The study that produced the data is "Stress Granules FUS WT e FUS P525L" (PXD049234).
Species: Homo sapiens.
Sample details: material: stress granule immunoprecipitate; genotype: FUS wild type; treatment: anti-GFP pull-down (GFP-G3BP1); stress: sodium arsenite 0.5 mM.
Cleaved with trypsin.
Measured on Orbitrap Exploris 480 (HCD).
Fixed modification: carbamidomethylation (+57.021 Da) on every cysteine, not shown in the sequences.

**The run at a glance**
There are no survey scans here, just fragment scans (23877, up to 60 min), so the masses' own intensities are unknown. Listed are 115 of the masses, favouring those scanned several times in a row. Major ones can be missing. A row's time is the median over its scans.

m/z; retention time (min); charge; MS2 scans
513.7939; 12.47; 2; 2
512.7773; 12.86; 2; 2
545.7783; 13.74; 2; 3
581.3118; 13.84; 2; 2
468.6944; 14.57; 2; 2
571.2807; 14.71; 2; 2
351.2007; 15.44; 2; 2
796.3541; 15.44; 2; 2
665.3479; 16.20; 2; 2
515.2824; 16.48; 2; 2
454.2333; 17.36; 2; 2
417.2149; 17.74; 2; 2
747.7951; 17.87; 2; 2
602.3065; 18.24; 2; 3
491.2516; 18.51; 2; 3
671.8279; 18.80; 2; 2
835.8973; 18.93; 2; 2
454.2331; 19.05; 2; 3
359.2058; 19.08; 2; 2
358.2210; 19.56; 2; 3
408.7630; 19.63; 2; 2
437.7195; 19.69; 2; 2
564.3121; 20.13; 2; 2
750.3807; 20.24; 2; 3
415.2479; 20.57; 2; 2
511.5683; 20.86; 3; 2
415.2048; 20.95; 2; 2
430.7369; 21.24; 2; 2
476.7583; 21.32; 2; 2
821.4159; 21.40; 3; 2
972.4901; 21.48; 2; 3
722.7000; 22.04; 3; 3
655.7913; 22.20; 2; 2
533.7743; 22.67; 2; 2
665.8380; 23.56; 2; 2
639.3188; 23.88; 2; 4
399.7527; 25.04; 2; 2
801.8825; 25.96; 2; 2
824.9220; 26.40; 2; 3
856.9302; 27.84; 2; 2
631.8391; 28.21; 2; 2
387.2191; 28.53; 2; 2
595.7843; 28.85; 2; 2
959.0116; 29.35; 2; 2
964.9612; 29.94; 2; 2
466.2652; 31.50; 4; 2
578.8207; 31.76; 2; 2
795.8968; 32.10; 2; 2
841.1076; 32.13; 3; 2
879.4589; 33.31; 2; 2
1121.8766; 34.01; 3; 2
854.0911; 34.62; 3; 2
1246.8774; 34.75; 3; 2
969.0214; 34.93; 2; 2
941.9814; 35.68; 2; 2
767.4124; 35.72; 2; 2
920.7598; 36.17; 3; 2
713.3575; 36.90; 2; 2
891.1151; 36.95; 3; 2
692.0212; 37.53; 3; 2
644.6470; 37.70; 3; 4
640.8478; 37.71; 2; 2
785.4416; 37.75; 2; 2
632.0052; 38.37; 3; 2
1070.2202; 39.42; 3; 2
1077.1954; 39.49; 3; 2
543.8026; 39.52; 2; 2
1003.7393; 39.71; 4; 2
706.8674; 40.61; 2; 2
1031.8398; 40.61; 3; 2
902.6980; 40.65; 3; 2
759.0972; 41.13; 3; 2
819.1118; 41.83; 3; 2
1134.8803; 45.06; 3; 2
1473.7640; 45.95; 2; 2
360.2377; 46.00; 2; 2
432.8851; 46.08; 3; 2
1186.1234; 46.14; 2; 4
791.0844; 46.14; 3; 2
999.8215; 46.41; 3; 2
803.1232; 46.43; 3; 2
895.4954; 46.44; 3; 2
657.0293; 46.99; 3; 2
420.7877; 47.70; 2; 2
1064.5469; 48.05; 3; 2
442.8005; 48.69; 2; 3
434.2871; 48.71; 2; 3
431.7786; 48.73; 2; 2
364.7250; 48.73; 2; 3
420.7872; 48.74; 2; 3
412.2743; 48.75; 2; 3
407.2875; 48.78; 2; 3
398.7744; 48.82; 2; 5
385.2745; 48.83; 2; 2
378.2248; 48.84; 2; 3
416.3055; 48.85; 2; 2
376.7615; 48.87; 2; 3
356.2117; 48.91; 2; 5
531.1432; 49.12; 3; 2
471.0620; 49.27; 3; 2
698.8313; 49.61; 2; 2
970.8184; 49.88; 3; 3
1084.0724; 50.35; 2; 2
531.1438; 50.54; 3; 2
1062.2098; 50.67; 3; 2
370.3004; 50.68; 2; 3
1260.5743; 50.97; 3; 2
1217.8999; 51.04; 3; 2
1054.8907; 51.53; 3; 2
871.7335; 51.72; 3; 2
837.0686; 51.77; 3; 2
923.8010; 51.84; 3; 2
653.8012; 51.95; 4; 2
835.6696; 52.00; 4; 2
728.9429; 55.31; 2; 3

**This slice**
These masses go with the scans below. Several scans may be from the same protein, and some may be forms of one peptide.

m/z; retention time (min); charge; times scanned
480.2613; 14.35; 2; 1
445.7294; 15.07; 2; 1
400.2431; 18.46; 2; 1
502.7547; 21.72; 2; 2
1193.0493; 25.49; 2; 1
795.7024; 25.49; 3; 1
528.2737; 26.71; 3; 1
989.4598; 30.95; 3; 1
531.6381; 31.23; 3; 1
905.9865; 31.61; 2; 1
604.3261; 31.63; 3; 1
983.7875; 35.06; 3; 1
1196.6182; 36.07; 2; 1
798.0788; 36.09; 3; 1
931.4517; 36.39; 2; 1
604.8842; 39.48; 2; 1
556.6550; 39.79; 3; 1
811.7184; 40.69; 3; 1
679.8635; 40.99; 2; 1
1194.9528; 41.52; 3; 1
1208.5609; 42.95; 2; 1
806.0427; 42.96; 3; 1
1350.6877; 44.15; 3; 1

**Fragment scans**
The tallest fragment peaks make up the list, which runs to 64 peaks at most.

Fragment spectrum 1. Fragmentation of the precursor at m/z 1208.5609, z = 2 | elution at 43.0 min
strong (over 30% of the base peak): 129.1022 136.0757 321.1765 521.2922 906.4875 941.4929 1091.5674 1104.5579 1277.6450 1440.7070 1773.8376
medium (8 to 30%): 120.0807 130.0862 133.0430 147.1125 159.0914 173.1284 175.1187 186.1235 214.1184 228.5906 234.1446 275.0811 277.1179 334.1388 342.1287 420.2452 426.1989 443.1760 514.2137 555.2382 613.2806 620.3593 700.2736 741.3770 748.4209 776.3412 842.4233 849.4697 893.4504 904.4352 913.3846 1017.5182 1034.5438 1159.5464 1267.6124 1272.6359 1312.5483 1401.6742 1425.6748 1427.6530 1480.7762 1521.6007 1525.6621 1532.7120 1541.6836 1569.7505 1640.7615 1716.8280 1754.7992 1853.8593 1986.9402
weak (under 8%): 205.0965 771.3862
Peak identities: 175.1187 (y1); 426.1989 (b4); 555.2382 (b5); 893.4504 (y8); 1159.5464 (y10); 1272.6359 (y11); 1401.6742 (y12); 1532.7120 (y13)
Rank 1: (pyro)-QNSLESELMELHETMASLQSR
Chance of being right: 90%
From: Centrosome-associated protein CEP250 (CEP250, Q9BV73)

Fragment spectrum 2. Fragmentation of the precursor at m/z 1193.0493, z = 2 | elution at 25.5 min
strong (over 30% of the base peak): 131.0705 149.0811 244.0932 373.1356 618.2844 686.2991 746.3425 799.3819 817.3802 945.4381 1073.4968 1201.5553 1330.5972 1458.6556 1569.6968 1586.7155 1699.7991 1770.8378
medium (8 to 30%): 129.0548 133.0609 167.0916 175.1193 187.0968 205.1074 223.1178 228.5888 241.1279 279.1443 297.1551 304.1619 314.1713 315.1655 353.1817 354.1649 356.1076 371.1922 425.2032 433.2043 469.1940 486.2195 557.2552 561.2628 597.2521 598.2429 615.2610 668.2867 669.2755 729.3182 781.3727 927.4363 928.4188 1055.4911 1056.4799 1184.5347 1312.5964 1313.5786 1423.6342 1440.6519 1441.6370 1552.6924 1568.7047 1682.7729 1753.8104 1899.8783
Peak identities: 175.1193 (y1); 244.0932 (b2); 304.1619 (y2); 314.1713 (int(LEA)); 353.1817 (int(QEL-H2O)); 356.1076 (b3-NH3); 371.1922 (int(QEL)); 373.1356 (b3); 433.2043 (y3); 469.1940 (b4-NH3); 486.2195 (b4); 561.2628 (y4); 597.2521 (b5-H2O); 615.2610 (b5); 618.2844 (y5); 668.2867 (b6-H2O); 669.2755 (b6-NH3); 686.2991 (b6); 729.3182 (y6-NH3); 746.3425 (y6); 781.3727 (b7-H2O); 799.3819 (b7); 817.3802 (y7); 927.4363 (b8); 928.4188 (y8-NH3); 945.4381 (y8); 1055.4911 (b9); 1056.4799 (y9-NH3); 1073.4968 (y9); 1184.5347 (b10); 1201.5553 (y10); 1312.5964 (b11); 1313.5786 (y11-NH3); 1330.5972 (y11); 1423.6342 (b12-NH3); 1440.6519 (b12); 1441.6370 (y12-NH3); 1458.6556 (y12); 1568.7047 (b13); 1569.6968 (y13-NH3); 1586.7155 (y13); 1682.7729 (y14-NH3); 1699.7991 (y14); 1753.8104 (y15-NH3); 1770.8378 (y15); 1899.8783 (y16)
Rank 1: DQELEALQQEQQQAQGQEER
Chance of being right: 99%
From: Centrosome-associated protein CEP250 (CEP250, Q9BV73)

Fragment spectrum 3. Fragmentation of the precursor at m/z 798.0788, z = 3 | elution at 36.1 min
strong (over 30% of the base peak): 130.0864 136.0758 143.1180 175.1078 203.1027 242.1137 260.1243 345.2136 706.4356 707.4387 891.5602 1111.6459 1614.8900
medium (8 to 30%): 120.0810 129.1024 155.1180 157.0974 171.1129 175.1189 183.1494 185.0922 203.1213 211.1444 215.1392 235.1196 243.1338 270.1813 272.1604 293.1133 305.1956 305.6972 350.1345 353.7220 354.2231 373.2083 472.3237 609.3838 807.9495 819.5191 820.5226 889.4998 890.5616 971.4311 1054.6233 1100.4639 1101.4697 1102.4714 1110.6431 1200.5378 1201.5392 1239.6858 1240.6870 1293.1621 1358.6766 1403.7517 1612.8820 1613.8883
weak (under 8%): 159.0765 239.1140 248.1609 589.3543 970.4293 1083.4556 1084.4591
Peak identities: 120.0810 (immonium F); 129.1024 (y1-H2O); 130.0864 (y1-NH3); 215.1392 (a2); 243.1338 (b2); 248.1609 (y2); 589.3543 (y5); 889.4998 (y8)
Rank 1: ELLESSLFEAQQQNSVIEVTK
Chance of being right: 60%
From: Centrosome-associated protein CEP250 (CEP250, Q9BV73), if the peptide is right
Likely also present: TTGIVMDSGDGVTHTVPIYEGYALPHAILR, 4+, precursor 796.66. Ions: 175.1189 (y1); 203.1027 (b2); 260.1243 (b3); 373.2083 (b4); 472.3237 (y4); 609.3838 (y5); 706.4356 (y6); 819.5191 (y7); 890.5616 (y8); 1110.6431 (y10); 1239.6858 (y11); 1612.8820 (y14)

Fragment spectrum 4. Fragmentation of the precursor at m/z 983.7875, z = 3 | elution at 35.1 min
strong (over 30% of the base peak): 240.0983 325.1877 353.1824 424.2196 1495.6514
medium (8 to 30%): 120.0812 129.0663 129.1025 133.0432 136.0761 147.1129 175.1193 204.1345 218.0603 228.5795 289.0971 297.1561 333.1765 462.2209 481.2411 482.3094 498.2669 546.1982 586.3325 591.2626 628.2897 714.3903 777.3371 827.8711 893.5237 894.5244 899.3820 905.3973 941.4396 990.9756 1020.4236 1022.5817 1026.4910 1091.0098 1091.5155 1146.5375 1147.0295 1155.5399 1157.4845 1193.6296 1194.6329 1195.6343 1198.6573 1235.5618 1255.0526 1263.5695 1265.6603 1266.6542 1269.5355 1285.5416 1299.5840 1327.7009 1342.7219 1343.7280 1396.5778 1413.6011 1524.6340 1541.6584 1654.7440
Peak identities: 129.0663 (int(AG)); 129.1025 (y1-H2O); 133.0432 (immonium C(cam)); 147.1129 (y1); 204.1345 (y2); 218.0603 (int(GC)); 240.0983 (b2); 289.0971 (int(CQ)); 325.1877 (a3); 333.1765 (y3); 353.1824 (b3); 424.2196 (b4); 462.2209 (y4); 481.2411 (b5); 498.2669 (int(LQQQ)); 591.2626 (y5); 777.3371 (y6); 827.8711 (y13²⁺); 905.3973 (y7); 941.4396 (y15²⁺); 990.9756 (y16²⁺); 1020.4236 (y8); 1026.4910 (y17²⁺); 1091.0098 (y18²⁺); 1091.5155 (y18²⁺ M+1); 1146.5375 (y19-NH3²⁺); 1147.0295 (y19-NH3²⁺ M+1); 1157.4845 (y9); 1235.5618 (b21-H2O²⁺); 1255.0526 (y21-NH3²⁺); 1263.5695 (y21²⁺); 1285.5416 (y10); 1396.5778 (y11-NH3); 1413.6011 (y11); 1524.6340 (y12-NH3); 1541.6584 (y12); 1654.7440 (y13)
Rank 1: (pyro)-QQLAGCQEAVNLLQQQHDQWEEEGK
Chance of being right: 99%
From: Centrosome-associated protein CEP250 (CEP250, Q9BV73)

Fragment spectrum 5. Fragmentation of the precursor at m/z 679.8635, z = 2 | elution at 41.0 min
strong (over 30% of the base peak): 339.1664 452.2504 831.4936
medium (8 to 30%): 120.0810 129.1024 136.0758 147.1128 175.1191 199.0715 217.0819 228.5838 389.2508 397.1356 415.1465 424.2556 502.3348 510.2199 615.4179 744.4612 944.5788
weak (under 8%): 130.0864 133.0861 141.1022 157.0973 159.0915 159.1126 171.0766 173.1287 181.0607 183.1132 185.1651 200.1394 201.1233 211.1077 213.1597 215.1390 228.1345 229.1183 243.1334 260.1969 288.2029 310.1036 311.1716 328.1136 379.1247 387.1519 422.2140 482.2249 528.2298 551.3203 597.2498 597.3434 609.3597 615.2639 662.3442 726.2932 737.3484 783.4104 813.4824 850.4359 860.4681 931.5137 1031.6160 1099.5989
Peak identities: 171.0766 (a2); 173.1287 (int(SL-CO)); 175.1191 (y1); 181.0607 (b2-H2O); 183.1132 (int(SL-H2O)); 199.0715 (b2); 201.1233 (int(SL)); 215.1390 (int(IT)); 217.0819 (int(SE)); 243.1334 (int(EL)); 288.2029 (y2); 310.1036 (b3-H2O); 328.1136 (b3); 387.1519 (a4); 389.2508 (y3); 397.1356 (b4-H2O); 415.1465 (b4); 502.3348 (y4); 510.2199 (b5-H2O); 528.2298 (b5); 597.2498 (b6-H2O); 615.2639 (b6); 615.4179 (y5); 726.2932 (b7-H2O); 744.4612 (y6); 813.4824 (y7-H2O); 831.4936 (y7); 944.5788 (y8); 1031.6160 (y9)
Rank 1: (pyro)-QSESLSELITLR
Chance of being right: 99%
From: Centrosome-associated protein CEP250 (CEP250, Q9BV73)

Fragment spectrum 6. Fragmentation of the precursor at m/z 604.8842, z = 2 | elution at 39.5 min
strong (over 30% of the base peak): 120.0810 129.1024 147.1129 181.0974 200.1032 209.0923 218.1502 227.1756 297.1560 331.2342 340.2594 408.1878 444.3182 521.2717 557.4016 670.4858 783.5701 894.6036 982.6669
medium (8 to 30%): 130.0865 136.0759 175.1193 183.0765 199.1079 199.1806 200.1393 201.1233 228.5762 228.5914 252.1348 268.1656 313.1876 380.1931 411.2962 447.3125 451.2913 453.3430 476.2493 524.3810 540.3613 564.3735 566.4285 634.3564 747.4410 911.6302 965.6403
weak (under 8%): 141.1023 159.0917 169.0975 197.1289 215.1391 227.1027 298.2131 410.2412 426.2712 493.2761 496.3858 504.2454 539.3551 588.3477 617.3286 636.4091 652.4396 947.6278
Peak identities: 129.1024 (y1-H2O); 130.0865 (y1-NH3); 141.1023 (int(PA-CO)); 147.1129 (y1); 169.0975 (int(PA)); 199.1079 (a2); 199.1806 (int(LL-CO)); 200.1032 (int(AQ)); 200.1393 (y2-H2O); 201.1233 (y2-NH3); 209.0923 (b2-H2O); 218.1502 (y2); 227.1027 (b2); 227.1756 (int(LL)); 297.1560 (int(PAQ)); 298.2131 (int(LLA)); 313.1876 (int(AQL)); 331.2342 (y3); 340.2594 (int(LLL)); 408.1878 (b4-H2O); 410.2412 (int(PAQL)); 411.2962 (int(LLLA)); 426.2712 (int(AQLL)); 444.3182 (y4); 453.3430 (int(LLLL)); 521.2717 (b5-H2O); 540.3613 (y10²⁺); 557.4016 (y5); 634.3564 (b6-H2O); 636.4091 (int(PAQLLL)); 670.4858 (y6); 747.4410 (b7-H2O); 783.5701 (y7); 894.6036 (y8-NH3); 911.6302 (y8); 965.6403 (y9-NH3); 982.6669 (y9)
Rank 1: EPAQLLLLLAK
Chance of being right: 99%
From: Centrosome-associated protein CEP250 (CEP250, Q9BV73)

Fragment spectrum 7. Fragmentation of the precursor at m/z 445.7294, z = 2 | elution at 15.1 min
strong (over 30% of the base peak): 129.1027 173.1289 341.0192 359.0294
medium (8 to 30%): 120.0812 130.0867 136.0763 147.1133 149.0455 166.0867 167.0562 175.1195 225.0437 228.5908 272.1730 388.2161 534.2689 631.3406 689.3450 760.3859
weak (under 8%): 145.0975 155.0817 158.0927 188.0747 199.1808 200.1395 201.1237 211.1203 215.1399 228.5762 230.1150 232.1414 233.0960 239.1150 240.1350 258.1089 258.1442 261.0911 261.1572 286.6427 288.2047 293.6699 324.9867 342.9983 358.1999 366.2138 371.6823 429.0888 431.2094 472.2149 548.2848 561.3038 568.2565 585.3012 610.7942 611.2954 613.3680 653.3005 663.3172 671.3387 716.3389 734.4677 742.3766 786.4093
Peak identities: 158.0927 (y1-NH3); 175.1195 (y1); 211.1203 (b2-NH3); 472.2149 (b4); 548.2848 (y4); 585.3012 (b5); 663.3172 (y5); 716.3389 (b6)
Rank 1: ARDELMR
Chance of being right: 90%
From: Centrosome-associated protein CEP250 (CEP250, Q9BV73)

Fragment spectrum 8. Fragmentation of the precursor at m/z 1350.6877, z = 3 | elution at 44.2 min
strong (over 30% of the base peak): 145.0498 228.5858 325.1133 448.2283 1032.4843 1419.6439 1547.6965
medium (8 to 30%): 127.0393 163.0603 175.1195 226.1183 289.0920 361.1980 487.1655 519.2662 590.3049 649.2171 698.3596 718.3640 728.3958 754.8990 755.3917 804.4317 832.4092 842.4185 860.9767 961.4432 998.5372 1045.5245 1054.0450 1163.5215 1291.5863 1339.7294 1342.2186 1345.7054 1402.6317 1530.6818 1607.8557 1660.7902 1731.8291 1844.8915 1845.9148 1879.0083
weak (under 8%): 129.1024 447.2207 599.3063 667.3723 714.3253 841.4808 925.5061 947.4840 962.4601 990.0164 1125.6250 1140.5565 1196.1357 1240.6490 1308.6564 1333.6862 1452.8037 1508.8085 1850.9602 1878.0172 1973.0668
Peak identities: 175.1195 (y1); 226.1183 (int(PQ)); 361.1980 (y2); 448.2283 (y3); 519.2662 (y4); 590.3049 (y5); 698.3596 (b13²⁺); 714.3253 (b7); 718.3640 (y6); 754.8990 (b14²⁺); 804.4317 (b15²⁺); 832.4092 (y7); 842.4185 (b8); 860.9767 (b16²⁺); 925.5061 (b17²⁺); 961.4432 (y8); 990.0164 (b18²⁺); 1032.4843 (y9); 1045.5245 (b19-NH3²⁺); 1054.0450 (b19²⁺); 1163.5215 (y10); 1291.5863 (y11); 1402.6317 (y12-NH3); 1419.6439 (y12); 1508.8085 (b14); 1530.6818 (y13-NH3); 1547.6965 (y13); 1607.8557 (b15); 1660.7902 (y14); 1731.8291 (y15); 1844.8915 (y16)
Rank 1: SPGLNNMKPQSLQLVLEEQVLALQQQMAENQAASWR
Chance of being right: 99%
From: Centrosome-associated protein CEP250 (CEP250, Q9BV73)

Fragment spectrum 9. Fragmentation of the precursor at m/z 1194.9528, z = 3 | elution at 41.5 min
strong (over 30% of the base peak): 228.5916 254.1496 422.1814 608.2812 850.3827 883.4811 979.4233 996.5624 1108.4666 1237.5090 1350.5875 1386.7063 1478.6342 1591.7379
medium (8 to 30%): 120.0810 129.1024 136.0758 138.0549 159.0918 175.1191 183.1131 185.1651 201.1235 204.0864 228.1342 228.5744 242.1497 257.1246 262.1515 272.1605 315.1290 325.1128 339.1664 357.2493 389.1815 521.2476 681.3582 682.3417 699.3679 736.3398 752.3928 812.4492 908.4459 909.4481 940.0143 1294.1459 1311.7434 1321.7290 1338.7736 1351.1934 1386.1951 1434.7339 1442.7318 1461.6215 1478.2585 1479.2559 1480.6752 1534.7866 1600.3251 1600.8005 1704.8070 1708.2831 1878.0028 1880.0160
Peak identities: 175.1191 (y1); 183.1131 (b2-H2O); 201.1235 (b2); 228.1342 (int(LN)); 242.1497 (int(QL)); 254.1496 (b3-H2O); 257.1246 (int(QQ)); 262.1515 (y2); 272.1605 (b3); 315.1290 (int(NEA)); 422.1814 (y3); 521.2476 (y4); 608.2812 (y5); 681.3582 (b7-H2O); 682.3417 (b7-NH3); 699.3679 (b7); 736.3398 (y6); 812.4492 (b8); 850.3827 (y7); 883.4811 (b9); 940.0143 (b18²⁺); 979.4233 (y8); 996.5624 (b10); 1108.4666 (y9); 1237.5090 (y10); 1294.1459 (y22²⁺); 1321.7290 (b13-NH3); 1338.7736 (b13); 1350.5875 (y11); 1386.1951 (y24²⁺); 1386.7063 (y24²⁺ M+1); 1442.7318 (y25²⁺); 1461.6215 (y12-NH3); 1478.2585 (y26²⁺); 1478.6342 (y12); 1479.2559 (b27-H2O²⁺); 1591.7379 (y13); 1704.8070 (y14)
Rank 1: LSALNEALALDKVGLNQQLLQLEEENQSVCSR
Chance of being right: 99%
From: Centrosome-associated protein CEP250 (CEP250, Q9BV73)

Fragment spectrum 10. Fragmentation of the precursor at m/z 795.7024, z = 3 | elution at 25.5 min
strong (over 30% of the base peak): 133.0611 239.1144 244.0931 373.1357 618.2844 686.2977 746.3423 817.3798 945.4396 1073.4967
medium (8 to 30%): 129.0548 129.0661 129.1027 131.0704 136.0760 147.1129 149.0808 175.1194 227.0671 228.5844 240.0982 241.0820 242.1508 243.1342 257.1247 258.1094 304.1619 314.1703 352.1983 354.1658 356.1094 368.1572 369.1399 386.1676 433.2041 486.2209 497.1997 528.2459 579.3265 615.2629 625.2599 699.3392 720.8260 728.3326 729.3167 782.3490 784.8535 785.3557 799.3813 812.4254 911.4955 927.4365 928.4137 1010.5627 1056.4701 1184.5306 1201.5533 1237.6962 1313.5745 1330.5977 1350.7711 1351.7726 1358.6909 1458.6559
The same neutral mass as scan 2, at another charge and at about the same time. Recurring here: scan 2's y5, y6, y7, y8, y9, y10, y11 and y12.
Peak identities: 175.1194 (y1); 227.0671 (b2-NH3); 240.0982 (int(QE-H2O)); 242.1508 (int(LQ)); 243.1342 (int(EL)); 244.0931 (b2); 257.1247 (int(QQ)); 258.1094 (int(QE)); 304.1619 (y2); 314.1703 (int(LEA)); 356.1094 (b3-NH3); 368.1572 (int(QQE-H2O)); 373.1357 (b3); 386.1676 (int(QQE)); 433.2041 (y3); 486.2209 (b4); 528.2459 (y9-H2O²⁺); 615.2629 (b5); 618.2844 (y5); 686.2977 (b6); 720.8260 (y12-H2O²⁺); 728.3326 (y6-H2O); 729.3167 (y6-NH3); 746.3423 (y6); 782.3490 (b7-NH3); 784.8535 (y13-H2O²⁺); 785.3557 (y13-NH3²⁺); 799.3813 (b7); 817.3798 (y7); 927.4365 (b8); 928.4137 (y8-NH3); 945.4396 (y8); 1056.4701 (y9-NH3); 1073.4967 (y9); 1201.5533 (y10); 1313.5745 (y11-NH3); 1330.5977 (y11); 1458.6559 (y12)
Rank 1: DQELEALQQEQQQAQGQEER
Chance of being right: 99%
From: Centrosome-associated protein CEP250 (CEP250, Q9BV73)

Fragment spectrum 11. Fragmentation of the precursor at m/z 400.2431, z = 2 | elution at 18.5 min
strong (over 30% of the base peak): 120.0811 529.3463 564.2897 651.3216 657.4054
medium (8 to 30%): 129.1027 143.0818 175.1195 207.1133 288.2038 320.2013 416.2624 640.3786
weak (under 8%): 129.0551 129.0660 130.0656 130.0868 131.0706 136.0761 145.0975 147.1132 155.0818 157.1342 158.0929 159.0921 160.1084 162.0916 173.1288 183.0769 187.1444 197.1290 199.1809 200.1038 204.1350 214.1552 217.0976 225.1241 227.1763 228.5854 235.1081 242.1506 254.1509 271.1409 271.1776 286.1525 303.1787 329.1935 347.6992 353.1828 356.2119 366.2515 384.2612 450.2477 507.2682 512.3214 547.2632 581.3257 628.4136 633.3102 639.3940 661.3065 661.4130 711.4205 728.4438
Peak identities: 143.0818 (b2); 158.0929 (y1-NH3); 175.1195 (y1); 271.1409 (b3); 271.1776 (y2-NH3); 288.2038 (y2); 356.2119 (y6-NH3²⁺); 416.2624 (y3); 512.3214 (y4-NH3); 529.3463 (y4); 640.3786 (y5-NH3); 657.4054 (y5); 711.4205 (y6-NH3); 728.4438 (y6)
Rank 1: AAQLQLR
Chance of being right: 99%
From: Centrosome-associated protein CEP250 (CEP250, Q9BV73)
Likely also present: FSGGFGAR, 2+, precursor 399.70. Ions: 235.1081 (b2); 303.1787 (y3); 450.2477 (y4); 507.2682 (y5); 564.2897 (y6); 651.3216 (y7)

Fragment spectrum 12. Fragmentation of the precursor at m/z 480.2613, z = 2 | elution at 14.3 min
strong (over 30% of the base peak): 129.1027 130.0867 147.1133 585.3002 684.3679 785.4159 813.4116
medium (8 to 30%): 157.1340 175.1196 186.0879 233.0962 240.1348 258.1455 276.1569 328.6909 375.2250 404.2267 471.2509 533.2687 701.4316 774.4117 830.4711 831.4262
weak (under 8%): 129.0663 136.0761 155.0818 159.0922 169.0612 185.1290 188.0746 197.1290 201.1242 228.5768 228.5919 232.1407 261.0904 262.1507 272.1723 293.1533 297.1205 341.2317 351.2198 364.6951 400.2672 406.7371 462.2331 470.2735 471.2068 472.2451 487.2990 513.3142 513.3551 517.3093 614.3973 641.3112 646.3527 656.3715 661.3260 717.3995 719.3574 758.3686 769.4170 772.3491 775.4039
Peak identities: 129.1027 (y1-H2O); 130.0867 (y1-NH3); 147.1133 (y1); 157.1340 (a2); 185.1290 (b2); 258.1455 (y2-H2O); 276.1569 (y2); 293.1533 (b5²⁺); 341.2317 (b3); 375.2250 (y3); 470.2735 (b4); 472.2451 (y4-H2O); 585.3002 (b5); 656.3715 (a6); 684.3679 (b6); 758.3686 (y6-NH3); 775.4039 (y6); 785.4159 (a7); 813.4116 (b7)
Rank 1: ALREDVEK
Chance of being right: 99%
From: Centrosome-associated protein CEP250 (CEP250, Q9BV73)
Likely also present: MESTIKPR, 2+, precursor 481.26. Ions: 175.1196 (y1); 261.0904 (b2); 272.1723 (y2); 400.2672 (y3); 513.3551 (y4); 614.3973 (y5); 701.4316 (y6); 830.4711 (y7)

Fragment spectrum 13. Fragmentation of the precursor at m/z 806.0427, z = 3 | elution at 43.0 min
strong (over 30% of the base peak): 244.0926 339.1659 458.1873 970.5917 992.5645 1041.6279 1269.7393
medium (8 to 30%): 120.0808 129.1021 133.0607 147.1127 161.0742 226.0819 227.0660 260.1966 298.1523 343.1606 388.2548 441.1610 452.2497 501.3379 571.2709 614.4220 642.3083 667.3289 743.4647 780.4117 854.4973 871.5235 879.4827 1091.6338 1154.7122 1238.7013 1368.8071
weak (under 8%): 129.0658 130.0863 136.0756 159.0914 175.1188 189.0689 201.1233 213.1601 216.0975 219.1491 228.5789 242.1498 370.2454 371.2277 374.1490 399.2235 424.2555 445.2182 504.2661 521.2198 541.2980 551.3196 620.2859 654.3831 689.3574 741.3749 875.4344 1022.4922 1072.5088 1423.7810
Peak identities: 175.1188 (y1); 226.0819 (b2); 571.2709 (y10-H2O²⁺); 875.4344 (y8-H2O); 1022.4922 (y9)
Rank 1: (pyro)-QNSLESELMELHETMASLQSR
Chance of being right: 60%
From: Centrosome-associated protein CEP250 (CEP250, Q9BV73), if the peptide is right
Likely also present: DQVDIAVQELLQLK, 2+, precursor 806.45. Ions: 147.1127 (y1); 244.0926 (b2); 260.1966 (y2); 343.1606 (b3); 388.2548 (y3); 458.1873 (b4); 501.3379 (y4); 614.4220 (y5); 642.3083 (b6); 741.3749 (b7); 743.4647 (y6); 871.5235 (y7); 970.5917 (y8); 1041.6279 (y9); 1154.7122 (y10); 1269.7393 (y11); 1368.8071 (y12)

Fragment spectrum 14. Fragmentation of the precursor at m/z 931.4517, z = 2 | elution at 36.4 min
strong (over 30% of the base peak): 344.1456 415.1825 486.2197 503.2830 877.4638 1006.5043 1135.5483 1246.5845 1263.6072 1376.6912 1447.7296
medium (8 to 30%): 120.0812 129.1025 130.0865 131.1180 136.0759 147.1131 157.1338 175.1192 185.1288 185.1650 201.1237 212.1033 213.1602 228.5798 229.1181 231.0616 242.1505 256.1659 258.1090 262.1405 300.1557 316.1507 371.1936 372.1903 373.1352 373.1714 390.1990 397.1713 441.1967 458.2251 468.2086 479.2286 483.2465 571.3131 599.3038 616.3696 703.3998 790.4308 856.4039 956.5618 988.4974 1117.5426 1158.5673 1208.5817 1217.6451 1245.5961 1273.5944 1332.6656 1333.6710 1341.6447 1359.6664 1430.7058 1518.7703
Peak identities: 129.1025 (y1-H2O); 130.0865 (y1-NH3); 147.1131 (y1); 157.1338 (int(LA-CO)); 185.1288 (int(LA)); 201.1237 (int(SL)); 229.1181 (int(DL)); 231.0616 (b2); 242.1505 (int(LQ)); 256.1659 (int(LAA)); 258.1090 (int(QE)); 262.1405 (y2); 300.1557 (int(DLA)); 316.1507 (a3); 344.1456 (b3); 371.1936 (int(LQE)); 372.1903 (y3-H2O); 373.1714 (y3-NH3); 390.1990 (y3); 397.1713 (b4-H2O); 415.1825 (b4); 458.2251 (a5); 468.2086 (b5-H2O); 486.2197 (b5); 503.2830 (y4); 571.3131 (a6); 599.3038 (b6); 616.3696 (y5); 703.3998 (y6); 790.4308 (y7); 856.4039 (b8); 877.4638 (y8); 988.4974 (y9-H2O); 1006.5043 (y9); 1117.5426 (y10-H2O); 1135.5483 (y10); 1245.5961 (y11-H2O); 1246.5845 (y11-NH3); 1263.6072 (y11); 1359.6664 (y12-NH3); 1376.6912 (y12); 1430.7058 (y13-NH3); 1447.7296 (y13); 1518.7703 (y14)
Rank 1: DDLAALQEESSSLLQDK
Chance of being right: 99%
From: Centrosome-associated protein CEP250 (CEP250, Q9BV73)

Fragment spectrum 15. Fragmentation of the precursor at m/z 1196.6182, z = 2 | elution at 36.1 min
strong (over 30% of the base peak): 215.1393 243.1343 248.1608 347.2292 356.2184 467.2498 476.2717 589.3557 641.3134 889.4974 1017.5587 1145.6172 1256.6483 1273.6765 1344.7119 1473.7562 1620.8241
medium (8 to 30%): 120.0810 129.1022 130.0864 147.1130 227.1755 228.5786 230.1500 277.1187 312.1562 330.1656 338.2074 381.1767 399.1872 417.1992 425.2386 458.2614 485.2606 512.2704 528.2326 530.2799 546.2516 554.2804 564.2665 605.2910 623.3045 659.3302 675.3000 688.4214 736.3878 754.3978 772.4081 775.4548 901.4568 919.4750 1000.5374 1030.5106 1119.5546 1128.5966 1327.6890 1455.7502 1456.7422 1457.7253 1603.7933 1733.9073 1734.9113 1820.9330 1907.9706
Peak identities: 120.0810 (immonium F); 129.1022 (y1-H2O); 130.0864 (y1-NH3); 147.1130 (y1); 215.1393 (a2); 227.1755 (int(LL)); 230.1500 (y2-H2O); 243.1343 (b2); 248.1608 (y2); 277.1187 (int(FE)); 312.1562 (int(LES-H2O)); 330.1656 (int(LES)); 338.2074 (b3-H2O); 347.2292 (y3); 356.2184 (b3); 417.1992 (int(LESS)); 458.2614 (y4-H2O); 467.2498 (b4-H2O); 476.2717 (y4); 485.2606 (b4); 554.2804 (b5-H2O); 589.3557 (y5); 641.3134 (b6-H2O); 659.3302 (b6); 688.4214 (y6); 754.3978 (b7-H2O); 772.4081 (b7); 775.4548 (y7); 889.4974 (y8); 919.4750 (b8); 1000.5374 (y9-NH3); 1017.5587 (y9); 1030.5106 (b9-H2O); 1119.5546 (b10); 1128.5966 (y10-NH3); 1145.6172 (y10); 1256.6483 (y11-NH3); 1273.6765 (y11); 1327.6890 (y12-NH3); 1344.7119 (y12); 1455.7502 (y13-H2O); 1456.7422 (y13-H2O M+1); 1473.7562 (y13); 1603.7933 (y14-NH3); 1620.8241 (y14); 1733.9073 (y15); 1734.9113 (y15 M+1); 1820.9330 (y16); 1907.9706 (y17)
Rank 1: ELLESSLFEAQQQNSVIEVTK
Chance of being right: 99%
From: Centrosome-associated protein CEP250 (CEP250, Q9BV73)

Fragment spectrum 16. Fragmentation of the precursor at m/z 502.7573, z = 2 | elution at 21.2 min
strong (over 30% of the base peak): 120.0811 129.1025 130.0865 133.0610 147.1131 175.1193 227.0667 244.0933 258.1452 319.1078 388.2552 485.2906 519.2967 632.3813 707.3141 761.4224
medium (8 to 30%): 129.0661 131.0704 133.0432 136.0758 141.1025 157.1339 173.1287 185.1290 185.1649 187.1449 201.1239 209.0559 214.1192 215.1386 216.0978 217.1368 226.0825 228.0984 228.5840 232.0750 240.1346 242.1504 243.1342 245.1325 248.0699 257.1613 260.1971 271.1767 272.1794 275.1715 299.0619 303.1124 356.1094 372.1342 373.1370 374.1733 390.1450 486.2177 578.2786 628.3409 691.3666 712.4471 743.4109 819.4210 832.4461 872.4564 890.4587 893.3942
Peak identities: 129.1025 (y1-H2O); 130.0865 (y1-NH3); 147.1131 (y1); 216.0978 (a2); 226.0825 (b2-H2O); 227.0667 (b2-NH3); 244.0933 (b2); 257.1613 (y2-H2O); 258.1452 (y2-NH3); 275.1715 (y2); 356.1094 (b3-NH3); 373.1370 (b3); 374.1733 (int(ELM)); 388.2552 (y3); 486.2177 (b4); 519.2967 (y4); 632.3813 (y5); 743.4109 (y6-H2O); 761.4224 (y6); 872.4564 (y7-NH3)
Rank 1: DQELMLQK
Chance of being right: 99%
From: Centrosome-associated protein CEP250 (CEP250, Q9BV73)

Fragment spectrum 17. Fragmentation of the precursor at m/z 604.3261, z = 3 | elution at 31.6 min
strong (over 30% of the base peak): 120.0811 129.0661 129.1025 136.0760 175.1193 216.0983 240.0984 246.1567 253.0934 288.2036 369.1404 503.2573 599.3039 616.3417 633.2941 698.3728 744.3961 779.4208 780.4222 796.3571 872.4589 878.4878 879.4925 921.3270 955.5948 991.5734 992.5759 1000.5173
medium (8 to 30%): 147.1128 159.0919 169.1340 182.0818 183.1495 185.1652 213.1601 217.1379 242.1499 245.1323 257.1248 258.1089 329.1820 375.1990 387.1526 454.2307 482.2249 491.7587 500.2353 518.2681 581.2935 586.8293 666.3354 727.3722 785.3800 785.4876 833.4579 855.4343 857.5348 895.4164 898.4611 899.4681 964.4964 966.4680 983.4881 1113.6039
Peak identities: 175.1193 (y1); 240.0984 (b2-H2O); 246.1567 (y2); 258.1089 (b2); 369.1404 (b3-H2O); 375.1990 (y3); 387.1526 (b3); 482.2249 (b4-H2O); 491.7587 (y8-H2O²⁺); 500.2353 (b4); 503.2573 (y4); 581.2935 (b5-H2O); 599.3039 (b5); 616.3417 (y5); 698.3728 (b6); 727.3722 (y6-NH3); 744.3961 (y6); 855.4343 (y7-NH3); 872.4589 (y7); 983.4881 (y8-NH3); 1000.5173 (y8); 1113.6039 (y9)
Rank 1: EQEIVVLQQQLQEAR
Chance of being right: 99%
From: Centrosome-associated protein CEP250 (CEP250, Q9BV73)

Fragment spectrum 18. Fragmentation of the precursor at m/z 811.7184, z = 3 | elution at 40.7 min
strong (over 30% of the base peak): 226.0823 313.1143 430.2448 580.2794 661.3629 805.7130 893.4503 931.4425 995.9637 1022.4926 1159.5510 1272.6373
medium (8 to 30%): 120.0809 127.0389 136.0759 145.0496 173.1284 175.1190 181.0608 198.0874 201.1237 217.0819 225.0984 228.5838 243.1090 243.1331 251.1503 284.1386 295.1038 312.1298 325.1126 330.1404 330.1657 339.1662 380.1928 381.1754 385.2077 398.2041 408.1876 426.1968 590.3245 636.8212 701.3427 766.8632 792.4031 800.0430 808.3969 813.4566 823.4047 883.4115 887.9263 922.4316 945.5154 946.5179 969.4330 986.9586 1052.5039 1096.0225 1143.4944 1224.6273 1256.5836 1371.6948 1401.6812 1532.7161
Against scan 1, this peptide measures about 17.03 Da heavier. Shared peaks include scan 1's y1, y8, y10, y11, y12 and y13.
Peak identities: 173.1284 (int(SL-CO)); 175.1190 (y1); 201.1237 (int(SL)); 217.0819 (int(ES)); 225.0984 (b2-H2O); 226.0823 (b2-NH3); 243.1090 (b2); 243.1331 (int(LE)); 251.1503 (int(LH)); 312.1298 (b3-H2O); 313.1143 (b3-NH3); 330.1404 (b3); 330.1657 (int(SLE)); 380.1928 (int(ELH)); 426.1968 (b4-NH3); 580.2794 (y10²⁺); 590.3245 (y5); 636.8212 (y11²⁺); 661.3629 (y6); 701.3427 (y12²⁺); 766.8632 (y13²⁺); 792.4031 (y7); 805.7130 (prec-H2O³⁺); 823.4047 (y14²⁺); 883.4115 (b8-H2O); 887.9263 (y15²⁺); 893.4503 (y8); 931.4425 (y16²⁺); 986.9586 (y17-H2O²⁺); 995.9637 (y17²⁺); 1022.4926 (y9); 1052.5039 (y18²⁺); 1096.0225 (y19²⁺); 1143.4944 (b10-H2O); 1159.5510 (y10); 1256.5836 (b11-H2O); 1272.6373 (y11); 1401.6812 (y12); 1532.7161 (y13)
Rank 1: QNSLESELMELHETMASLQSR
Chance of being right: 99%
From: Centrosome-associated protein CEP250 (CEP250, Q9BV73)

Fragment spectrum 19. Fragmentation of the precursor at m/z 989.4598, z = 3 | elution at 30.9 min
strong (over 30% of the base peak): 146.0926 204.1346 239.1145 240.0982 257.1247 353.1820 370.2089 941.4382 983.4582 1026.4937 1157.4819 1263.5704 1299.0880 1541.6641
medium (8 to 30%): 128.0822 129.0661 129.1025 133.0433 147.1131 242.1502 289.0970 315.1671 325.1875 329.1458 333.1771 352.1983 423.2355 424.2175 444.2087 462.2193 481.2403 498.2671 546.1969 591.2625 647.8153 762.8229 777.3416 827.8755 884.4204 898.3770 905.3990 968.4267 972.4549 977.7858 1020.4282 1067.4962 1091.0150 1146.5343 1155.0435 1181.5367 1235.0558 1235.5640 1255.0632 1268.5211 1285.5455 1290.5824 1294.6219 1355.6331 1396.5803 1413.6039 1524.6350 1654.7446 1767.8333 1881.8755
Compared with scan 4, the neutral mass is about 17.02 Da heavier. The peaks in common include that scan's y11, y12, y13, y13²⁺, y15²⁺, y17²⁺, y18²⁺ and y21²⁺. Shifted by that mass: that scan's b3 to 370.2089, b5 to 498.2671.
Peak identities: 129.0661 (int(AG)); 129.1025 (y1-H2O); 133.0433 (immonium C(cam)); 147.1131 (y1); 204.1346 (y2); 239.1145 (b2-H2O); 240.0982 (b2-NH3); 242.1502 (int(QL)); 257.1247 (b2); 289.0970 (int(CQ)); 315.1671 (y3-H2O); 329.1458 (int(QEA)); 333.1771 (y3); 352.1983 (b3-H2O); 353.1820 (b3-NH3); 370.2089 (b3); 423.2355 (b4-H2O); 424.2175 (b4-NH3); 444.2087 (y4-H2O); 462.2193 (y4); 481.2403 (b5-NH3); 498.2671 (b5); 591.2625 (y5); 762.8229 (y12-NH3²⁺); 777.3416 (y6); 827.8755 (y13²⁺); 884.4204 (y14²⁺); 898.3770 (b8-NH3); 905.3990 (y7); 941.4382 (y15²⁺); 968.4267 (b9-H2O); 983.4582 (prec-H2O³⁺); 1020.4282 (y8); 1026.4937 (y17²⁺); 1067.4962 (b10-H2O); 1091.0150 (y18²⁺); 1146.5343 (y19-NH3²⁺); 1155.0435 (y19²⁺); 1157.4819 (y9); 1181.5367 (b11-H2O); 1235.0558 (y20²⁺); 1235.5640 (y20²⁺ M+1); 1255.0632 (y21-NH3²⁺); 1263.5704 (y21²⁺); 1268.5211 (y10-NH3); 1285.5455 (y10); 1290.5824 (y22-NH3²⁺); 1294.6219 (b12-H2O); 1299.0880 (y22²⁺); 1355.6331 (y23²⁺); 1396.5803 (y11-NH3); 1413.6039 (y11); 1524.6350 (y12-NH3); 1541.6641 (y12); 1654.7446 (y13); 1767.8333 (y14); 1881.8755 (y15)
Rank 1: QQLAGCQEAVNLLQQQHDQWEEEGK
Chance of being right: 99%
From: Centrosome-associated protein CEP250 (CEP250, Q9BV73)

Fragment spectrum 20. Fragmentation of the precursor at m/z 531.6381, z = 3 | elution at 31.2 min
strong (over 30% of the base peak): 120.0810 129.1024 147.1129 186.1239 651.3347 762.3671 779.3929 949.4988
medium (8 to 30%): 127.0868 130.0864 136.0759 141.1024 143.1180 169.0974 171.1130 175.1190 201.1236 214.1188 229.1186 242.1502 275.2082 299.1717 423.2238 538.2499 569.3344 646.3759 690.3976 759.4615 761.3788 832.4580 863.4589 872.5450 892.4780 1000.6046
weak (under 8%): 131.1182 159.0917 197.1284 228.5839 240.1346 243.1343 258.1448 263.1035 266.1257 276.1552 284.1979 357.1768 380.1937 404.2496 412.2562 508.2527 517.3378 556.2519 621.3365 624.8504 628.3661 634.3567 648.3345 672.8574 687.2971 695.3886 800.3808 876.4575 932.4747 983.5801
Peak identities: 129.1024 (y1-H2O); 130.0864 (y1-NH3); 147.1129 (y1); 186.1239 (a2); 214.1188 (b2); 275.2082 (y2); 380.1937 (int(LEH)); 404.2496 (y3); 508.2527 (int(LEHQ)); 517.3378 (y4); 569.3344 (y9²⁺); 624.8504 (y10-H2O²⁺); 628.3661 (y5-H2O); 646.3759 (y5); 651.3347 (b11-NH3²⁺); 690.3976 (y11²⁺); 759.4615 (y6); 872.5450 (y7); 983.5801 (y8-NH3); 1000.6046 (y8)
Rank 1: NVLEHQLLELEKK
Chance of being right: 99%
From: Centrosome-associated protein CEP250 (CEP250, Q9BV73)
Likely also present: LGIQLDFEK, 2+, precursor 531.80. Ions: 171.1130 (b2); 276.1552 (y2); 284.1979 (b3); 412.2562 (b4); 423.2238 (y3); 538.2499 (y4); 779.3929 (y6); 892.4780 (y7); 949.4988 (y8)

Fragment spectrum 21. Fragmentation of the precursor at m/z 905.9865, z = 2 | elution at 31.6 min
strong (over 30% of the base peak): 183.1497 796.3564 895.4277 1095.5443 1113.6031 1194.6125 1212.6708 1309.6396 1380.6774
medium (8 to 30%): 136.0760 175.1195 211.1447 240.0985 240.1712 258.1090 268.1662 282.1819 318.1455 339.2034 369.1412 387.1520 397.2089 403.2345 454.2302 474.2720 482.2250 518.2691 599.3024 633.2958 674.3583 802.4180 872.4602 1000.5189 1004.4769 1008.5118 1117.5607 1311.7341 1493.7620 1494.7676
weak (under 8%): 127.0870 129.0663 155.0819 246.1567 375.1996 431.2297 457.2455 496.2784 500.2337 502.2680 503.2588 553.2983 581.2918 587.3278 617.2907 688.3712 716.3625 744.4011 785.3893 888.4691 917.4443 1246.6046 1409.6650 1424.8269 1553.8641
Same neutral mass as scan 17, in a different charge state and at about the same time. The peaks in common include that scan's y1, y2, y3, y4, y6, y7, y8 and y9.
Peak identities: 175.1195 (y1); 240.0985 (b2-H2O); 246.1567 (y2); 258.1090 (b2); 369.1412 (b3-H2O); 375.1996 (y3); 387.1520 (b3); 482.2250 (b4-H2O); 500.2337 (b4); 503.2588 (y4); 581.2918 (b5-H2O); 599.3024 (b5); 744.4011 (y6); 872.4602 (y7); 1000.5189 (y8); 1113.6031 (y9); 1212.6708 (y10); 1311.7341 (y11); 1424.8269 (y12); 1553.8641 (y13)
Rank 1: EQEIVVLQQQLQEAR
Chance of being right: 99%
From: Centrosome-associated protein CEP250 (CEP250, Q9BV73)

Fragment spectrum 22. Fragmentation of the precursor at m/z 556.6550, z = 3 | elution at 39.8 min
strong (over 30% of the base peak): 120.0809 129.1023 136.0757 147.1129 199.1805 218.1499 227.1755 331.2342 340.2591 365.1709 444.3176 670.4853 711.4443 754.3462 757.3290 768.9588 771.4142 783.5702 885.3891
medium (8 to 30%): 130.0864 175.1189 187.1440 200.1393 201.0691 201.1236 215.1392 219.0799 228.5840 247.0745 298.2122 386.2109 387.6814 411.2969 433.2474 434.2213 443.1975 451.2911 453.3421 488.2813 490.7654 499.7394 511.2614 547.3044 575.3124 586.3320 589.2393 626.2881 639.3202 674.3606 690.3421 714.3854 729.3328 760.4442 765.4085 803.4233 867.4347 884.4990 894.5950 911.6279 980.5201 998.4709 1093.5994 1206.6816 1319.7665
Compared with scan 6, the neutral mass is about 459.19 Da heavier. The peaks in common include scan 6's y1, y2, y3, y4, y6, y7 and y8.
Peak identities: 129.1023 (y1-H2O); 130.0864 (y1-NH3); 147.1129 (y1); 200.1393 (y2-H2O); 201.1236 (y2-NH3); 218.1499 (y2); 219.0799 (a2); 247.0745 (b2); 298.2122 (int(LLA)); 331.2342 (y3); 411.2969 (int(LLLA)); 443.1975 (b8²⁺); 444.3176 (y4); 453.3421 (int(LLLL)); 499.7394 (b9²⁺); 589.2393 (b5); 670.4853 (y6); 711.4443 (y13²⁺); 729.3328 (a7); 757.3290 (b7); 760.4442 (y14-NH3²⁺); 768.9588 (y14²⁺); 783.5702 (y7); 885.3891 (b8); 894.5950 (y8-NH3); 911.6279 (y8); 998.4709 (b9)
Rank 1: MDGREPAQLLLLLAK
Chance of being right: 99%
From: Centrosome-associated protein CEP250 (CEP250, Q9BV73)
Likely also present: LLLPWLEAR, 2+, precursor 555.84. Ions: 175.1189 (y1); 227.1755 (b2); 340.2591 (b3); 488.2813 (y4); 674.3606 (y5); 771.4142 (y6); 884.4990 (y7)

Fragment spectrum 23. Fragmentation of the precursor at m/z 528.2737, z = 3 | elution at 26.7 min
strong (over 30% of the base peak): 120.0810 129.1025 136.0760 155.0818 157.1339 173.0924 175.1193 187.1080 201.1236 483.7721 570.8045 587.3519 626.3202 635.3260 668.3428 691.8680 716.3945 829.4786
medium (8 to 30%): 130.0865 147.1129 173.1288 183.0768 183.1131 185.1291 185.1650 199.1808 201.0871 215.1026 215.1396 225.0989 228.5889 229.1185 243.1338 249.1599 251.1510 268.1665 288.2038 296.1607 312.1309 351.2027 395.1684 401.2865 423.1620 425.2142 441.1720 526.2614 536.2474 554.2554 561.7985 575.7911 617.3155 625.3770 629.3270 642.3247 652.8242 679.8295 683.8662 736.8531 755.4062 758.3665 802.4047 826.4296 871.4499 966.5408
Peak identities: 157.1339 (int(AL-CO)); 173.0924 (a2); 175.1193 (y1); 183.0768 (b2-H2O); 185.1291 (int(AL)); 201.0871 (b2); 215.1396 (int(LE-CO)); 225.0989 (int(SH)); 243.1338 (int(LE)); 251.1510 (int(HL)); 288.2038 (y2); 296.1607 (b3-H2O); 312.1309 (int(SSH)); 401.2865 (y3); 425.2142 (int(SSHL)); 441.1720 (int(ESSH)); 483.7721 (y8²⁺); 561.7985 (y10-H2O²⁺); 570.8045 (y10²⁺); 587.3519 (y5); 626.3202 (y11-H2O²⁺); 635.3260 (y11²⁺); 691.8680 (y12²⁺); 716.3945 (y6); 829.4786 (y7); 966.5408 (y8)
Rank 1: EALESSHLEGELLR
Chance of being right: 99%
From: Centrosome-associated protein CEP250 (CEP250, Q9BV73)

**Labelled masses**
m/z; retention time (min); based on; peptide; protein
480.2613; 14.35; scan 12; ALREDVEK; CEP250
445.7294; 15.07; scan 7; ARDELMR; CEP250
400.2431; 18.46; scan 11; AAQLQLR; CEP250
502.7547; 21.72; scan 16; DQELMLQK; CEP250
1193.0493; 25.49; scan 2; DQELEALQQEQQQAQGQEER; CEP250
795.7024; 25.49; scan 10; DQELEALQQEQQQAQGQEER; CEP250
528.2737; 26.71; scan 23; EALESSHLEGELLR; CEP250
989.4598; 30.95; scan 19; QQLAGCQEAVNLLQQQHDQWEEEGK; CEP250
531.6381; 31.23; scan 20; NVLEHQLLELEKK; CEP250
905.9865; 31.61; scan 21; EQEIVVLQQQLQEAR; CEP250
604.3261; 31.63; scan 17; EQEIVVLQQQLQEAR; CEP250
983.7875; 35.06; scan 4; (pyro)-QQLAGCQEAVNLLQQQHDQWEEEGK; CEP250
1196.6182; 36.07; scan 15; ELLESSLFEAQQQNSVIEVTK; CEP250
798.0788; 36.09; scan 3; ELLESSLFEAQQQNSVIEVTK (uncertain); CEP250, if the peptide is right
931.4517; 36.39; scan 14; DDLAALQEESSSLLQDK; CEP250
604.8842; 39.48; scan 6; EPAQLLLLLAK; CEP250
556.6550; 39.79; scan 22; MDGREPAQLLLLLAK; CEP250
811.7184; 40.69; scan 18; QNSLESELMELHETMASLQSR; CEP250
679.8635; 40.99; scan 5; (pyro)-QSESLSELITLR; CEP250
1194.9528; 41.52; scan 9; LSALNEALALDKVGLNQQLLQLEEENQSVCSR; CEP250
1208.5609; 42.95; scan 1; (pyro)-QNSLESELMELHETMASLQSR; CEP250
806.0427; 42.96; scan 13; (pyro)-QNSLESELMELHETMASLQSR (uncertain); CEP250, if the peptide is right
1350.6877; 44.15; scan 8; SPGLNNMKPQSLQLVLEEQVLALQQQMAENQAASWR; CEP250

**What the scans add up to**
- Scans 1, 2, 4, 5, 6, 7, 8, 9, 10, 11, 12, 14, 15, 16, 17, 18, 19, 20, 21, 22 and 23: 17 peptides of Centrosome-associated protein CEP250 (CEP250, Q9BV73). These scans cover residues 5-40, 133-140, 148-154, 238-252, 407-431, 535-560, 601-632, 767-787, 989-1005, 1149-1155, 1308-1328, 1522-1534, 1657-1664, 1777-1791 and 1816-1835 of its 2442 residues. Scans 3 and 13 may belong here too.